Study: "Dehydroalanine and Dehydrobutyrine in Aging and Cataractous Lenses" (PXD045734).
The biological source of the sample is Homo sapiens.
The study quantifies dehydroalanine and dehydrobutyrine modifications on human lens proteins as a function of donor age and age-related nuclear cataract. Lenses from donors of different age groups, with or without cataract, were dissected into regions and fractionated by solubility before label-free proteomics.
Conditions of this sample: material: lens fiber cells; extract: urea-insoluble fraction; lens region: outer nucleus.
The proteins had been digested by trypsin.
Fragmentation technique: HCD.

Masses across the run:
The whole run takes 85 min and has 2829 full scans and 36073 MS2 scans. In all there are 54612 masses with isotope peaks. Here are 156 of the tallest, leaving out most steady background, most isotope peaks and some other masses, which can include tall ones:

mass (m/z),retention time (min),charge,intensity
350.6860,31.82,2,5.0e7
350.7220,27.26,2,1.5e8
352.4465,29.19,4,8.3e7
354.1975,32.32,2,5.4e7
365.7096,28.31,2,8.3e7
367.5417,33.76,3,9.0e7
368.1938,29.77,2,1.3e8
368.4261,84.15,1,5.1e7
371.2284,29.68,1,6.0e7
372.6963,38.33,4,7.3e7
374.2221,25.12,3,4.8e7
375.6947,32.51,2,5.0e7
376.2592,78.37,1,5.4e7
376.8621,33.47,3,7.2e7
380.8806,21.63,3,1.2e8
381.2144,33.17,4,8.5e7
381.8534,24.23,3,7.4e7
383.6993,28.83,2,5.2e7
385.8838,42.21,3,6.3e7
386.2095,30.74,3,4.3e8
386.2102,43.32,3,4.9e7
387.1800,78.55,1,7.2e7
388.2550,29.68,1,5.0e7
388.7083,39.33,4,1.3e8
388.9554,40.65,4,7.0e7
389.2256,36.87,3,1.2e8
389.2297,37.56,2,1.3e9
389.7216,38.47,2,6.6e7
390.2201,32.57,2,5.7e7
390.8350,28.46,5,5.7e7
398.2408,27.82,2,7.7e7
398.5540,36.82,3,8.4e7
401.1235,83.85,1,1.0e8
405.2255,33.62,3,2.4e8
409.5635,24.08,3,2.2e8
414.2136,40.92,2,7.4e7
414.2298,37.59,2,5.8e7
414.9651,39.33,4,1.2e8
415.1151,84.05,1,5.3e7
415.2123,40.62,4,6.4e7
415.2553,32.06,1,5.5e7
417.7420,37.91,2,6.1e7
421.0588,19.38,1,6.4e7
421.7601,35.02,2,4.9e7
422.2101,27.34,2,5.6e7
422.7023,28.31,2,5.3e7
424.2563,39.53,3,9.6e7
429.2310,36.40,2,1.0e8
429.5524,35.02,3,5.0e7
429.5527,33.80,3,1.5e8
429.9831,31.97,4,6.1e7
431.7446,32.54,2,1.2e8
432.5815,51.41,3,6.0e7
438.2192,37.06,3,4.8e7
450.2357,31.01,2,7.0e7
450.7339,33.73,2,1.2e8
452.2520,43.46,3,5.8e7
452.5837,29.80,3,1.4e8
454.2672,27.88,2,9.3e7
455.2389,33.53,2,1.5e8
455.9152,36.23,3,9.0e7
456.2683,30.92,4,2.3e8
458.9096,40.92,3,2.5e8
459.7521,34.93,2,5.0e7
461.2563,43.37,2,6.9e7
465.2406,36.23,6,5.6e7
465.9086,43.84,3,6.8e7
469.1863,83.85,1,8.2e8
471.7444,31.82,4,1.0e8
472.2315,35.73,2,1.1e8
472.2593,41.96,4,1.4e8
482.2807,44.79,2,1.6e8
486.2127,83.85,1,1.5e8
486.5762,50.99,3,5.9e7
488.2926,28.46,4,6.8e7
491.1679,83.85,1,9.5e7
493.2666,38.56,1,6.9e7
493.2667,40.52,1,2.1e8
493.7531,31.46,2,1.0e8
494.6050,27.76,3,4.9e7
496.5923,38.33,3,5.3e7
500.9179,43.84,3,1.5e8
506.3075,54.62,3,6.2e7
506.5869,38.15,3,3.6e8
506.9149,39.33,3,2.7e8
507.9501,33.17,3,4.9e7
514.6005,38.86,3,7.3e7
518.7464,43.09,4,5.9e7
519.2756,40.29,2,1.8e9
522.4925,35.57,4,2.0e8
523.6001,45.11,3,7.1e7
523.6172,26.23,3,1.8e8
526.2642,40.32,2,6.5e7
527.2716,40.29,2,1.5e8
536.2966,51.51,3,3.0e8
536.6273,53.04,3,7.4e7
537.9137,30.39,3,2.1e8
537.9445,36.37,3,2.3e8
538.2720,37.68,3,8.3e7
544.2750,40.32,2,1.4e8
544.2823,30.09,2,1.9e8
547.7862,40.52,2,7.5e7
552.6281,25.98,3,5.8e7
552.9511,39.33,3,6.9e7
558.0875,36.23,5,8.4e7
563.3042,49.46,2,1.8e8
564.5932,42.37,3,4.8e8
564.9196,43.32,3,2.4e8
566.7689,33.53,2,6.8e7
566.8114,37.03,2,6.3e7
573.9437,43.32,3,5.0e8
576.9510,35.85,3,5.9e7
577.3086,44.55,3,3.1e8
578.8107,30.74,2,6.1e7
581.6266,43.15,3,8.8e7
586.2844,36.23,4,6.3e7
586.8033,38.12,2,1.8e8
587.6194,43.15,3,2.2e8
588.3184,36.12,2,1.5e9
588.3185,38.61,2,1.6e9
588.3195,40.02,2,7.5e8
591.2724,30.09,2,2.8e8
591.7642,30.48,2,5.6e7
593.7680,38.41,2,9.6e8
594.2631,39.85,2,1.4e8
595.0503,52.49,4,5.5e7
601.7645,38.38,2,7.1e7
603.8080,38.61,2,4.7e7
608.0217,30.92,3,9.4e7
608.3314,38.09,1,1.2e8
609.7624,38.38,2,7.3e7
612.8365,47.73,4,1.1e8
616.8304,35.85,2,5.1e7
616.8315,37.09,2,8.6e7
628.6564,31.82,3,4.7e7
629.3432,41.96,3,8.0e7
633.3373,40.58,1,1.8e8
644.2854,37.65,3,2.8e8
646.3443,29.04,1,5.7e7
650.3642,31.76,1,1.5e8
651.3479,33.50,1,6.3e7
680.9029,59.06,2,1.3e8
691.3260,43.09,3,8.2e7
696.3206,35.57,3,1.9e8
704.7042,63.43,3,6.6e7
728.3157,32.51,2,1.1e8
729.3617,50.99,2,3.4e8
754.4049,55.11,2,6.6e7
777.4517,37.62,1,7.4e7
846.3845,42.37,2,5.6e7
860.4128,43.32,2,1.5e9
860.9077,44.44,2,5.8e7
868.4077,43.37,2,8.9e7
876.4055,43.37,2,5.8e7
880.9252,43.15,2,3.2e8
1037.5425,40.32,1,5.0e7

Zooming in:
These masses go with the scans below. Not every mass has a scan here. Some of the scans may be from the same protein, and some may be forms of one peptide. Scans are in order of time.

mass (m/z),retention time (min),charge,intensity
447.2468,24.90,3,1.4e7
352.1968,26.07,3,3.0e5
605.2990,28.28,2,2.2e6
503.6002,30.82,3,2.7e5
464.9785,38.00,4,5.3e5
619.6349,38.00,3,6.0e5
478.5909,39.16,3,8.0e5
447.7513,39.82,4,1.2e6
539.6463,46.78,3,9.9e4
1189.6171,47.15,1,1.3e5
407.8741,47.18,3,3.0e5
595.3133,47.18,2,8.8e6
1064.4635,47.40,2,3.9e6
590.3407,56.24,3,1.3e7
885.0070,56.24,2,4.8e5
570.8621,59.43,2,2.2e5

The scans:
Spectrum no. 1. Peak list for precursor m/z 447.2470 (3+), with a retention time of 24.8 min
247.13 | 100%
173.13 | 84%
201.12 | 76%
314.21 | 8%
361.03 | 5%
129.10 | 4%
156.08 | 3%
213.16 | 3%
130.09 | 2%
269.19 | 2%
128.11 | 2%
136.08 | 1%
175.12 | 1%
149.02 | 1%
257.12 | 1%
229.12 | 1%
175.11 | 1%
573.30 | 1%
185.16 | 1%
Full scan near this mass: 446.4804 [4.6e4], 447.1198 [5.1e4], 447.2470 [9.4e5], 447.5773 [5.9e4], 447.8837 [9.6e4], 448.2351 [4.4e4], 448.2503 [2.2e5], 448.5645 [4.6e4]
Marked peaks: nothing assigned
Matches: no peptide assigned

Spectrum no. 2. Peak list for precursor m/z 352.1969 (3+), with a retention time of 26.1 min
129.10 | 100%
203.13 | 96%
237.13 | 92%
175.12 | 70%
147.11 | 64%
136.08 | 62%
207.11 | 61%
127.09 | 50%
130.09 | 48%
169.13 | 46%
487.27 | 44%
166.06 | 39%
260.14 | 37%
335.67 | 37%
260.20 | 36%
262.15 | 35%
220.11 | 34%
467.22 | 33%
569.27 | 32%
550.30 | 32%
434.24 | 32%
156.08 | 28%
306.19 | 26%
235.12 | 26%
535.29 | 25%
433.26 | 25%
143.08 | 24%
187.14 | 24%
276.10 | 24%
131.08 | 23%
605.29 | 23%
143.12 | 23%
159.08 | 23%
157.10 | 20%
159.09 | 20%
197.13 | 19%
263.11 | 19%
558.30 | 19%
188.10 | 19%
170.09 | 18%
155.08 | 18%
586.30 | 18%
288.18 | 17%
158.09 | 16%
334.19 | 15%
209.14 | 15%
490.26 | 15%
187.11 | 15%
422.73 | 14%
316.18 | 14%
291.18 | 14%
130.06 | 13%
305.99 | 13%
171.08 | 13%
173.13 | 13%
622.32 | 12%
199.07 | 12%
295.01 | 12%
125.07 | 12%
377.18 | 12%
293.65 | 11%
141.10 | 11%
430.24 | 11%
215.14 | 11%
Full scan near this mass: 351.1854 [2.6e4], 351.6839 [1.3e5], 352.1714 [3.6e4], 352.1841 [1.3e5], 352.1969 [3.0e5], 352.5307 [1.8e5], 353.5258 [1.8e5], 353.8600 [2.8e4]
Marked peaks: {"129.10": "y1-H2O", "130.09": "y1-NH3", "147.11": "y1", "209.14": "a2", "237.13": "b2", "306.19": "a3", "316.18": "b3-H2O", "334.19": "b3", "433.26": "b4", "434.24": "y3", "535.29": "y4", "622.32": "y5"}
Matches:
1) VHPVSTM[+57.0215]VK: leaning
Source protein: L-lactate dehydrogenase C chain (LDHC, P07864), if the peptide is right

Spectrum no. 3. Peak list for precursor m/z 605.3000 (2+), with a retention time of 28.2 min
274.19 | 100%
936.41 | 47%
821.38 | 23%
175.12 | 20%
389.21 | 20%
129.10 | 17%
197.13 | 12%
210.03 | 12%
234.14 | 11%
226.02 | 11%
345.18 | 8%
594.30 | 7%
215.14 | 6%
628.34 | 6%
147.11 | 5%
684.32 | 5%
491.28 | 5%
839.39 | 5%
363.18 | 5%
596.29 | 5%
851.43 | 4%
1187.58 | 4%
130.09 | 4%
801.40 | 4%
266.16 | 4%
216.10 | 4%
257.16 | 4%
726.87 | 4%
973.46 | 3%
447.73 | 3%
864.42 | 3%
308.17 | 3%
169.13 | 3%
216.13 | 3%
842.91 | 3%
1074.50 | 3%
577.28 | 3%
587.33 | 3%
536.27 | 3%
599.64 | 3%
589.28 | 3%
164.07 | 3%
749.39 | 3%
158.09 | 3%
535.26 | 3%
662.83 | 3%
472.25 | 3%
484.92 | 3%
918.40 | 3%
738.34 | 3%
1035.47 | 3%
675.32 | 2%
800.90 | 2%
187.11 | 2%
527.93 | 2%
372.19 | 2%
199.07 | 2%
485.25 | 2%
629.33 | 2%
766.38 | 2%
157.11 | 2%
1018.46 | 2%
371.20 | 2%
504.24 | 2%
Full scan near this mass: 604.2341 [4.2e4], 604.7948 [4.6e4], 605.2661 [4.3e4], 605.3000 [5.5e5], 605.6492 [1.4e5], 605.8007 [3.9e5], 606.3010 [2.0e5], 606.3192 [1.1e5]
Marked peaks: {"129.10": "y1-H2O", "130.09": "y1-NH3", "147.11": "y1", "197.13": "b2-H2O", "215.14": "b2", "216.13": "y2-H2O", "234.14": "y2", "345.18": "y3-H2O", "363.18": "y3", "596.29": "prec-NH3²⁺"}
Matches:
1) TLLEQNM[+15.9949]ESK isolated at M+1: doubtful

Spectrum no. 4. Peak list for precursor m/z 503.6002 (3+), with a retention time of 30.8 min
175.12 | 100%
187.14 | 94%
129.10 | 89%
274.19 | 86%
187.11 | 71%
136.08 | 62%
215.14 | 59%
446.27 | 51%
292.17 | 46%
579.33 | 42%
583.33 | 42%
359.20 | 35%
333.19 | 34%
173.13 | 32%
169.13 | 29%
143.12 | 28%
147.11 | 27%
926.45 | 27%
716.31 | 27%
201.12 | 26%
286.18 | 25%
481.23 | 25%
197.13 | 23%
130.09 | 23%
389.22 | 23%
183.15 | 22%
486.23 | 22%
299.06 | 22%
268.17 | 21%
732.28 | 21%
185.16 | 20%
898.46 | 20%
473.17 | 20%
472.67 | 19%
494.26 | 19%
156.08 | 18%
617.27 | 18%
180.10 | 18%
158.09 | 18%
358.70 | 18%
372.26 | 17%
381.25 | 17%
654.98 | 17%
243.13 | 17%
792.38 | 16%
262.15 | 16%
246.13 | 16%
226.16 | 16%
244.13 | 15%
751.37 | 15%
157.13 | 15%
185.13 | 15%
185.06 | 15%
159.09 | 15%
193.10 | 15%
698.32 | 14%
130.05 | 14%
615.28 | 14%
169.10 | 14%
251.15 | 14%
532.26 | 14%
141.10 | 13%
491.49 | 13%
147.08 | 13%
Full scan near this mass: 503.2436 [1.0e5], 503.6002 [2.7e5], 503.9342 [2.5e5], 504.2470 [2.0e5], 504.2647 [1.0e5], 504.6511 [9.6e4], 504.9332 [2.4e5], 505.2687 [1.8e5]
Marked peaks: {"158.09": "y1-NH3", "175.12": "y1", "262.15": "y2", "292.17": "y5²⁺", "333.19": "y3", "446.27": "y4", "486.23": "b4", "532.26": "b9²⁺", "583.33": "y5", "615.28": "b5", "698.32": "b6-H2O", "716.31": "b6", "898.46": "a8", "926.45": "b8"}
Matches:
1) AREEQ[+0.9840]TPLHIASR: confident
Source protein: Ankyrin-2 (ANK2, Q01484)

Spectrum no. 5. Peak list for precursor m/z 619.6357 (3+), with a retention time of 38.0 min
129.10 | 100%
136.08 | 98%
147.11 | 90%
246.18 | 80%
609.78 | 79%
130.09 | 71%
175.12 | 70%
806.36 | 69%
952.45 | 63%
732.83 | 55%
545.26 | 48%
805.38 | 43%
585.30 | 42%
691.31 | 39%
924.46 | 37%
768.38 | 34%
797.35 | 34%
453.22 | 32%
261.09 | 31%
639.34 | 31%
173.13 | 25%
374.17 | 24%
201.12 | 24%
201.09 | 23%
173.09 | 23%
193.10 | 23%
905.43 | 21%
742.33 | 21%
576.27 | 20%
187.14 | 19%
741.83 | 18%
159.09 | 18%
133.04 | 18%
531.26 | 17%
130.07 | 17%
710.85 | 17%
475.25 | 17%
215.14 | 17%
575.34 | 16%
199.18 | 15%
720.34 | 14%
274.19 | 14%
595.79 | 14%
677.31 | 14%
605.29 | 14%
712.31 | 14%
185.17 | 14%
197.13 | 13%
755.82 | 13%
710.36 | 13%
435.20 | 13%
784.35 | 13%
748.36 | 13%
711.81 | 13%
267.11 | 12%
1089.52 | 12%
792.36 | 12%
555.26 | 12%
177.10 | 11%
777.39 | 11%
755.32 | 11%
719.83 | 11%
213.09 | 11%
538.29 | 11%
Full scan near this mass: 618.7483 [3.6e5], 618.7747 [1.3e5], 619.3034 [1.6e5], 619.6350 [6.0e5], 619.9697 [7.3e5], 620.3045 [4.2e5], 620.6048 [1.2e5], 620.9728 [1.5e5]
Marked peaks: {"129.10": "y1-H2O", "130.09": "y1-NH3", "136.08": "Imm-Y", "147.11": "y1", "246.18": "y2", "267.11": "int HE", "453.22": "y7²⁺", "545.26": "b9²⁺", "555.26": "y9²⁺", "585.30": "b5", "609.78": "b10²⁺", "691.31": "b11²⁺", "732.83": "b12-H2O²⁺", "741.83": "b12²⁺", "742.33": "b12²⁺ isotope", "748.36": "b6", "768.38": "y6", "777.39": "a7", "797.35": "b13-H2O²⁺", "805.38": "b7", "806.36": "b13²⁺", "905.43": "y7", "924.46": "a8", "952.45": "b8", "1089.52": "b9"}
Matches:
1) RELGEYGFHEYTEVK: confident
Source protein: Aldehyde dehydrogenase 1A1 (ALDH1A1, P00352)

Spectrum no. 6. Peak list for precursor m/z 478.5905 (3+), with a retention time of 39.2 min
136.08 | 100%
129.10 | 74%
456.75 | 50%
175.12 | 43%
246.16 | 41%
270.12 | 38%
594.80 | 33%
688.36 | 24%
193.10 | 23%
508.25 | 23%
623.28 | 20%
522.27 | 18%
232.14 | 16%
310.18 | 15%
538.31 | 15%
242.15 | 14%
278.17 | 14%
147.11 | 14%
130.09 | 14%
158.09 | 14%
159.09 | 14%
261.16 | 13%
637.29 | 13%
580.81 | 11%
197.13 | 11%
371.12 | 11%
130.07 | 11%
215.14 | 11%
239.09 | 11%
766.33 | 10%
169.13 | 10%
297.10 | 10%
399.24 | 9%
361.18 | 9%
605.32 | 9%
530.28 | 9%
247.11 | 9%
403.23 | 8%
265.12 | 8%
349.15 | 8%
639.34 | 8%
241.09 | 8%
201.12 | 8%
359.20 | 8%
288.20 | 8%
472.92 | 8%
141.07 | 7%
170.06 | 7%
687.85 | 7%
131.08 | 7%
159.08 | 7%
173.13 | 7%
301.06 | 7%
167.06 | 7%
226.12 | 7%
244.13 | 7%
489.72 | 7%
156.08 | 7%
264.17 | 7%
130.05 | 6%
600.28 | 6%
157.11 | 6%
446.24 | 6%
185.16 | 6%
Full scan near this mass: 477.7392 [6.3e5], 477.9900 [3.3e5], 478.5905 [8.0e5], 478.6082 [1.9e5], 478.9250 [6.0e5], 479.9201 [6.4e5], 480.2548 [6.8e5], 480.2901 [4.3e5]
Marked peaks: {"157.11": "b2²⁺", "158.09": "y1-NH3", "175.12": "y1", "246.16": "y2", "278.17": "b4²⁺", "399.24": "b6²⁺", "456.75": "b7²⁺", "472.92": "prec-NH3³⁺", "522.27": "y4", "530.28": "b8²⁺", "538.31": "b4-NH3", "594.80": "b9²⁺", "637.29": "y5", "766.33": "y6"}
Matches:
1) RRLQ[+0.9840]IEDFEAR: fairly confident
Source protein: NADH dehydrogenase [ubiquinone] 1 alpha subcomplex subunit 13 (NDUFA13, Q9P0J0)

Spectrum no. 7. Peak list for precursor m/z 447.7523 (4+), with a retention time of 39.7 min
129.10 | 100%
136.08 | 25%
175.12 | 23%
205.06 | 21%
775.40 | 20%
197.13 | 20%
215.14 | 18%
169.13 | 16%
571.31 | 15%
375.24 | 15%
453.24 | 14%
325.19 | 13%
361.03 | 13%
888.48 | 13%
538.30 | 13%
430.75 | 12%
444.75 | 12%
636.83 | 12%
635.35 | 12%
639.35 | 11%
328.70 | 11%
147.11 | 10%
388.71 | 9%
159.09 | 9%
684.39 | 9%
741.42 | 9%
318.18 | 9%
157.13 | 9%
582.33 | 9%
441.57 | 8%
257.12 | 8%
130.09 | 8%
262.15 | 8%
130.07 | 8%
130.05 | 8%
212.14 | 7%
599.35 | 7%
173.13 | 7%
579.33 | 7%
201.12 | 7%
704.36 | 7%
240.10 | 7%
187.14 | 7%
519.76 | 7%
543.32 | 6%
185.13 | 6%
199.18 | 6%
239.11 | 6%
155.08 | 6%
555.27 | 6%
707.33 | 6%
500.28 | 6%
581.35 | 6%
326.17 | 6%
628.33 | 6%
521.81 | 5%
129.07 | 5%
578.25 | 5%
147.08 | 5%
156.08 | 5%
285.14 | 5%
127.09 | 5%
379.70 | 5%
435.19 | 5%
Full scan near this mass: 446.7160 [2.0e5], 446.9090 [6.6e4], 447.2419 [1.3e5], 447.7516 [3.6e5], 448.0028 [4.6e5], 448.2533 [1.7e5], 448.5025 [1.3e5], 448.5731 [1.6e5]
Marked peaks: nothing assigned
Matches: unassigned

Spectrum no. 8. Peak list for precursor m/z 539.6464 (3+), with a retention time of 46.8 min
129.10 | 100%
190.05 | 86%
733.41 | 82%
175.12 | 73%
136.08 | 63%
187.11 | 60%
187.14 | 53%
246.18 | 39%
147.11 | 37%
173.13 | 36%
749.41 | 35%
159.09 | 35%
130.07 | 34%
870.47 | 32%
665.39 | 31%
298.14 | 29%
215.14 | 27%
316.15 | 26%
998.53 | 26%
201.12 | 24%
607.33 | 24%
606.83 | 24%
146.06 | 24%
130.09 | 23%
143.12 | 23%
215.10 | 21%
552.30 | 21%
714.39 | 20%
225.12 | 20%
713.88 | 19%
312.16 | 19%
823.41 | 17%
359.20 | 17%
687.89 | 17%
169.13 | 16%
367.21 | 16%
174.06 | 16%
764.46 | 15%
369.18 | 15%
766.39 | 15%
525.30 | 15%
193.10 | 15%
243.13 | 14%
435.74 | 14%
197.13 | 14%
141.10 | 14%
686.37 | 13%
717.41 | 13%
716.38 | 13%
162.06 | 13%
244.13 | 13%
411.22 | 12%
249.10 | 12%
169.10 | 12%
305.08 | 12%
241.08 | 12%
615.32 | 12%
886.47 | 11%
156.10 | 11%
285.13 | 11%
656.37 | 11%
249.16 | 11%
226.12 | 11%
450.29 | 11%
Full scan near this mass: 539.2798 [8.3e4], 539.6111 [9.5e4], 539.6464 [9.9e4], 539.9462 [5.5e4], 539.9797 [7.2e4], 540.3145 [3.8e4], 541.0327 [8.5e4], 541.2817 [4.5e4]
Marked peaks: {"129.10": "y1-H2O", "130.09": "y1-NH3", "147.11": "y1", "173.13": "a2", "201.12": "b2", "246.18": "y2", "359.20": "y6²⁺", "665.39": "y11²⁺", "686.37": "b6", "717.41": "y6"}
Matches:
1) SLSNK[+43.0058]LTLDKLDVK: doubtful
2) [+43.0058]-SLSNKLTLDKLDVK: doubtful
Source protein: Phosphoglycerate kinase 1 (PGK1, P00558), if the peptide is right

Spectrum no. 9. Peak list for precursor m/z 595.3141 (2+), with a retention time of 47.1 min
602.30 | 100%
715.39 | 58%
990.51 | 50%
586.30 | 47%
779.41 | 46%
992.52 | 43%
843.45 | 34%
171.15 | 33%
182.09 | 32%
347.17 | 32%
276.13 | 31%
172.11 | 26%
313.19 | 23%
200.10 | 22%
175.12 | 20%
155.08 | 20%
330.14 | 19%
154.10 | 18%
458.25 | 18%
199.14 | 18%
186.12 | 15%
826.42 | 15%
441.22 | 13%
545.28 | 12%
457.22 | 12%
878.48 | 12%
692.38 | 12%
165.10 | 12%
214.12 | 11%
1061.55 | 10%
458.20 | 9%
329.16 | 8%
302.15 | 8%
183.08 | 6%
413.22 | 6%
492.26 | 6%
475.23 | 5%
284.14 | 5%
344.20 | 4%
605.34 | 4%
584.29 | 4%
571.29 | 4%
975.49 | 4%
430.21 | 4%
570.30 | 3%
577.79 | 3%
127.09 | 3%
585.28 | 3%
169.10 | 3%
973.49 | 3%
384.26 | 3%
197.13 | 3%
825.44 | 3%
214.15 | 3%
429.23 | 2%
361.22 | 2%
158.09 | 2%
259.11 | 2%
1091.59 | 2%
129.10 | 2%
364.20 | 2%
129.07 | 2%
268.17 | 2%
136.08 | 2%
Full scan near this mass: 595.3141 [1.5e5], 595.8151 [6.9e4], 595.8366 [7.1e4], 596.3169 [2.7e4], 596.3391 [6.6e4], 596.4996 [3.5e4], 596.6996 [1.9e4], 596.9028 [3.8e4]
Marked peaks: {"158.09": "y1-NH3", "172.11": "a2", "175.12": "y1", "182.09": "b2-H2O", "183.08": "b2-NH3", "200.10": "b2", "276.13": "int FQ", "284.14": "int PW", "329.16": "b3-H2O", "330.14": "b3-NH3", "347.17": "b3", "413.22": "y7-H2O²⁺", "441.22": "y3-NH3", "457.22": "b4-H2O", "458.20": "b4-NH3", "458.25": "y3", "475.23": "b4", "545.28": "y4", "570.30": "b5-H2O", "571.29": "b5-NH3", "584.29": "y5-H2O", "585.28": "y5-NH3", "586.30": "prec-H2O²⁺", "602.30": "y5", "715.39": "y6", "825.44": "y7-H2O", "826.42": "y7-NH3", "843.45": "y7", "973.49": "y8-NH3", "990.51": "y8", "1061.55": "y9"}
Matches:
1) QAFQIGSPWR: confident
Source protein: Aldehyde dehydrogenase 1A1 (ALDH1A1, P00352)
Probably mixed in: VVNVSSIMSVR [z=2] - b2 199.14, b3 313.19, y3 361.22, y4 492.26, y5 605.34, y6 692.38, y7 779.41, y8 878.48, y9 992.52, y10 1091.59

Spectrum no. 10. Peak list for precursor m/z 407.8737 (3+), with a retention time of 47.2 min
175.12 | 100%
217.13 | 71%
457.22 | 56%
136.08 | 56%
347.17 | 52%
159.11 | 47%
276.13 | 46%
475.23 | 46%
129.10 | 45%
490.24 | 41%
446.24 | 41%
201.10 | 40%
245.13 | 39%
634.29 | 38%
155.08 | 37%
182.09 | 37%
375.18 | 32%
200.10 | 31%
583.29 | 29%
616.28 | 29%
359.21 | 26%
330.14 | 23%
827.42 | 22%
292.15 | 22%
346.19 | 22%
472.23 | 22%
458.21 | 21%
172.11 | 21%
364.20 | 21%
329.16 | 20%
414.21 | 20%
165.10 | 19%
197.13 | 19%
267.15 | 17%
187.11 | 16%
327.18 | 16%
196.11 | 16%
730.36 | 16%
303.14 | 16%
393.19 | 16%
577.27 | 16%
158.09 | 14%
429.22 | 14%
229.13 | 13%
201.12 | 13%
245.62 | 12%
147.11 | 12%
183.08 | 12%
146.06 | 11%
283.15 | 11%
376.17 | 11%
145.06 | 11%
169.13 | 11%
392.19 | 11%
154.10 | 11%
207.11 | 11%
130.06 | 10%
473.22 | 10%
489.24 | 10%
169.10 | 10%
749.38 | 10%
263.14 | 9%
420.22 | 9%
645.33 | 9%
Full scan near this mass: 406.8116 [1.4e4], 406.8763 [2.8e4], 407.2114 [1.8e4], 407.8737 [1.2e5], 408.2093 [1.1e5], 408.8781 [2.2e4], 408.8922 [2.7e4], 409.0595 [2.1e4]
Relative to scan 9, this peptide measures about 31.99 Da heavier. Shared peaks include scan 9's b2, b3, b4 and y1. Moved by the same mass: scan 9's y3 to 490.24, y4 to 577.27, y5 to 634.29.
Marked peaks: {"145.06": "int GS", "158.09": "y1-NH3", "172.11": "a2", "175.12": "y1", "182.09": "b2-H2O", "183.08": "b2-NH3", "200.10": "b2", "245.62": "y3²⁺", "276.13": "int FQ", "329.16": "b3-H2O", "330.14": "b3-NH3", "347.17": "b3", "375.18": "y2-H2O", "376.17": "y2-NH3", "393.19": "y2", "429.22": "y7-H2O²⁺", "457.22": "b4-H2O", "473.22": "y3-NH3", "475.23": "b4", "490.24": "y3", "577.27": "y4", "616.28": "y5-H2O", "634.29": "y5", "645.33": "b6", "730.36": "y6-NH3"}
Matches:
1) QAFQIGSPW[+31.9898]R: fairly confident
Source protein: Aldehyde dehydrogenase 1A1 (ALDH1A1, P00352)

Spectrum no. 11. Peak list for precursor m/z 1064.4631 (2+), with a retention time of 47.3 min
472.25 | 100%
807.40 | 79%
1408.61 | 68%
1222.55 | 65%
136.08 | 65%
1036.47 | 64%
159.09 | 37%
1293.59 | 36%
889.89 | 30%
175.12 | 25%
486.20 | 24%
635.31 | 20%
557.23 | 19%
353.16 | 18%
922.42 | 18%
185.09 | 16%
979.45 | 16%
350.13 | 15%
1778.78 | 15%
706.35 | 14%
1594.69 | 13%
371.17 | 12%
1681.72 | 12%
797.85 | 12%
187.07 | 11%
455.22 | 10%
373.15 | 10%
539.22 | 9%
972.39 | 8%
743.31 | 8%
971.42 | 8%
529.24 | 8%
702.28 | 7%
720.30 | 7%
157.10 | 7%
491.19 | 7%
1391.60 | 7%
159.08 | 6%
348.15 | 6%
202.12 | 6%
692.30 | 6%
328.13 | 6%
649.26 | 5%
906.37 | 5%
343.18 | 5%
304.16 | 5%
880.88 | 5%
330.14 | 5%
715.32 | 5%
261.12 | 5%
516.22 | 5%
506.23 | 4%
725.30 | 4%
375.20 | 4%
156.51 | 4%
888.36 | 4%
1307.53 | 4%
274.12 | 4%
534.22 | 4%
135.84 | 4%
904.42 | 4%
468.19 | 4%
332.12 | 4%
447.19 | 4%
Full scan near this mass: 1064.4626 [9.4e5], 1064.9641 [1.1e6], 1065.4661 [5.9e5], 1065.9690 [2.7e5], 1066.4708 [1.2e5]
Marked peaks: nothing assigned
Matches: unidentified

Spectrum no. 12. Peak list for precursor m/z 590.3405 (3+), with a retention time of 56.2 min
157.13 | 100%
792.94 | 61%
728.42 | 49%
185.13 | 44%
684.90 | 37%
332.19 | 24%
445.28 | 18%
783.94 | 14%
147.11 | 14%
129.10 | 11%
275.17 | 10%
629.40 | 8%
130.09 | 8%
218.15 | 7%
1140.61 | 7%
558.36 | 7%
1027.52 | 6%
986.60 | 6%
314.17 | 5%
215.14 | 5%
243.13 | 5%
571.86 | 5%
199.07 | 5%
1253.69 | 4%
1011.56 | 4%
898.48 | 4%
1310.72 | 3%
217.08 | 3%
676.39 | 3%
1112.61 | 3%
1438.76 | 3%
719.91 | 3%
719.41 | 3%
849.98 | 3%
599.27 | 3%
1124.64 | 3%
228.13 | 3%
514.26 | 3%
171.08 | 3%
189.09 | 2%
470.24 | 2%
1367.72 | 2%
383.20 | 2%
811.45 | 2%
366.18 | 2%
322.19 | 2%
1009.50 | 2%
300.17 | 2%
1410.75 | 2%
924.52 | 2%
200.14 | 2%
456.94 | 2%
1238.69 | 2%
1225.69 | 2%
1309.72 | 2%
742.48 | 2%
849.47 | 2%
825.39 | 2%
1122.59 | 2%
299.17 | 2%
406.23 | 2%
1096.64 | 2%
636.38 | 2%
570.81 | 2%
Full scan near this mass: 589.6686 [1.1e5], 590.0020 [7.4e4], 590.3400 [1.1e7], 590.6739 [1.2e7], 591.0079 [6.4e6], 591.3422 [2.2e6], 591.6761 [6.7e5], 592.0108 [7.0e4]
Marked peaks: {"129.10": "y1-H2O", "130.09": "y1-NH3", "147.11": "y1", "157.13": "a2", "185.13": "b2", "189.09": "int ES-CO", "199.07": "int ES-H2O", "200.14": "y2-H2O", "215.14": "int LE-CO", "217.08": "int ES", "218.15": "y2", "228.13": "int LGG", "243.13": "int LE", "275.17": "y3", "299.17": "int LGGA", "314.17": "b3", "332.19": "y4", "383.20": "int PER", "445.28": "y5", "470.24": "int SPER", "514.26": "b9²⁺", "558.36": "y6", "570.81": "b10²⁺", "571.86": "y11²⁺", "629.40": "y7", "636.38": "y12²⁺", "676.39": "y13-NH3²⁺", "684.90": "y13²⁺", "719.41": "b13²⁺", "719.91": "y14-NH3²⁺", "728.42": "y14²⁺", "742.48": "y8", "783.94": "y15-H2O²⁺", "792.94": "y15²⁺", "849.47": "y16²⁺", "849.98": "y16²⁺ isotope", "986.60": "y10", "1009.50": "b9-H2O", "1027.52": "b9", "1112.61": "a10", "1122.59": "b10-H2O", "1140.61": "b10"}
Matches:
1) ALESPERPFLAILGGAK: confident
Source protein: Phosphoglycerate kinase 1 (PGK1, P00558)

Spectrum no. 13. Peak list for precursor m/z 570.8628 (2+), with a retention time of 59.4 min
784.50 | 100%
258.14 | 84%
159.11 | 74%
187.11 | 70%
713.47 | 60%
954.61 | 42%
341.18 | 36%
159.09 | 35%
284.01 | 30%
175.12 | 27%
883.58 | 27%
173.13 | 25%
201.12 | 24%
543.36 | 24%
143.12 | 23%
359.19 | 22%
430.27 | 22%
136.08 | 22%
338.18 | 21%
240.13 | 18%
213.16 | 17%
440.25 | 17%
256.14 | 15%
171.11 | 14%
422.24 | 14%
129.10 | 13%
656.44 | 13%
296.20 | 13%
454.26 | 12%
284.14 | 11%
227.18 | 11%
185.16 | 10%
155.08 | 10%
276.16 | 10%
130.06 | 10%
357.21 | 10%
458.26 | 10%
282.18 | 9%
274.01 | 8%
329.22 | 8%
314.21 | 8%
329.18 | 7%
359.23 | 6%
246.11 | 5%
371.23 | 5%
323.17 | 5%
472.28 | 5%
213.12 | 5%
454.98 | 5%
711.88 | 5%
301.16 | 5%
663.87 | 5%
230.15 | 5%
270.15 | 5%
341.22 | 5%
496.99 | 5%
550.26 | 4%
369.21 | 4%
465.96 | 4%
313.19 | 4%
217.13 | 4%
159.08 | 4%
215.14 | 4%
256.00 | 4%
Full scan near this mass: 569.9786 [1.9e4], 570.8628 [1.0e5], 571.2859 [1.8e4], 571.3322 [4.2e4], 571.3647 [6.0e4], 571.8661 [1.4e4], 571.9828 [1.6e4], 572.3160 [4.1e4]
Marked peaks: {"143.12": "int VA-CO", "159.11": "a2", "171.11": "int VA", "175.12": "y1", "187.11": "b2", "227.18": "int LL", "230.15": "a3", "240.13": "b3-H2O", "258.14": "b3", "329.22": "a4", "341.22": "int VAVA", "357.21": "b4", "359.23": "y3", "430.27": "y4", "543.36": "y5", "656.44": "y6", "713.47": "y7", "784.50": "y8", "883.58": "y9", "954.61": "y10"}
Matches:
1) SVAVAGLLAALR: confident
Source protein: NADP-dependent malic enzyme (ME1, P48163) (or a close relative)

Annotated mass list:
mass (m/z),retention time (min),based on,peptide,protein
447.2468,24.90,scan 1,unknown,-
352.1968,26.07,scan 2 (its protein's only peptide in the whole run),VHPVSTM[+57.0215]VK (uncertain),"LDHC, if the peptide is right (rests on one peptide)"
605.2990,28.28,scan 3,TLLEQNM[+15.9949]ESK isolated at M+1 (only a guess),-
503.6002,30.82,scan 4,AREEQ[+0.9840]TPLHIASR,ANK2
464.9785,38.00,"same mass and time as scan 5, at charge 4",RELGEYGFHEYTEVK,ALDH1A1
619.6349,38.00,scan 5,RELGEYGFHEYTEVK,ALDH1A1
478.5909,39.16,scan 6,RRLQ[+0.9840]IEDFEAR,NDUFA13
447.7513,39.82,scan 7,unknown,-
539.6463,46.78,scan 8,SLSNK[+43.0058]LTLDKLDVK (only a guess),"PGK1, if the peptide is right"
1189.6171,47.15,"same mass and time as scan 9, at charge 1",QAFQIGSPWR,ALDH1A1
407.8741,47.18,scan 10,QAFQIGSPW[+31.9898]R,ALDH1A1
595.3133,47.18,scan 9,QAFQIGSPWR,ALDH1A1
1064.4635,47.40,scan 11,unknown,-
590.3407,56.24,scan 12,ALESPERPFLAILGGAK,PGK1
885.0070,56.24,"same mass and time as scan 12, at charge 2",ALESPERPFLAILGGAK,PGK1
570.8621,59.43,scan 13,SVAVAGLLAALR,ME1 (or a close relative)

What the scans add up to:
- Scans 5, 9 and 10: 2 peptides of Aldehyde dehydrogenase 1A1 (ALDH1A1, P00352). These scans cover residues 69-78 and 476-490 of its 501 residues.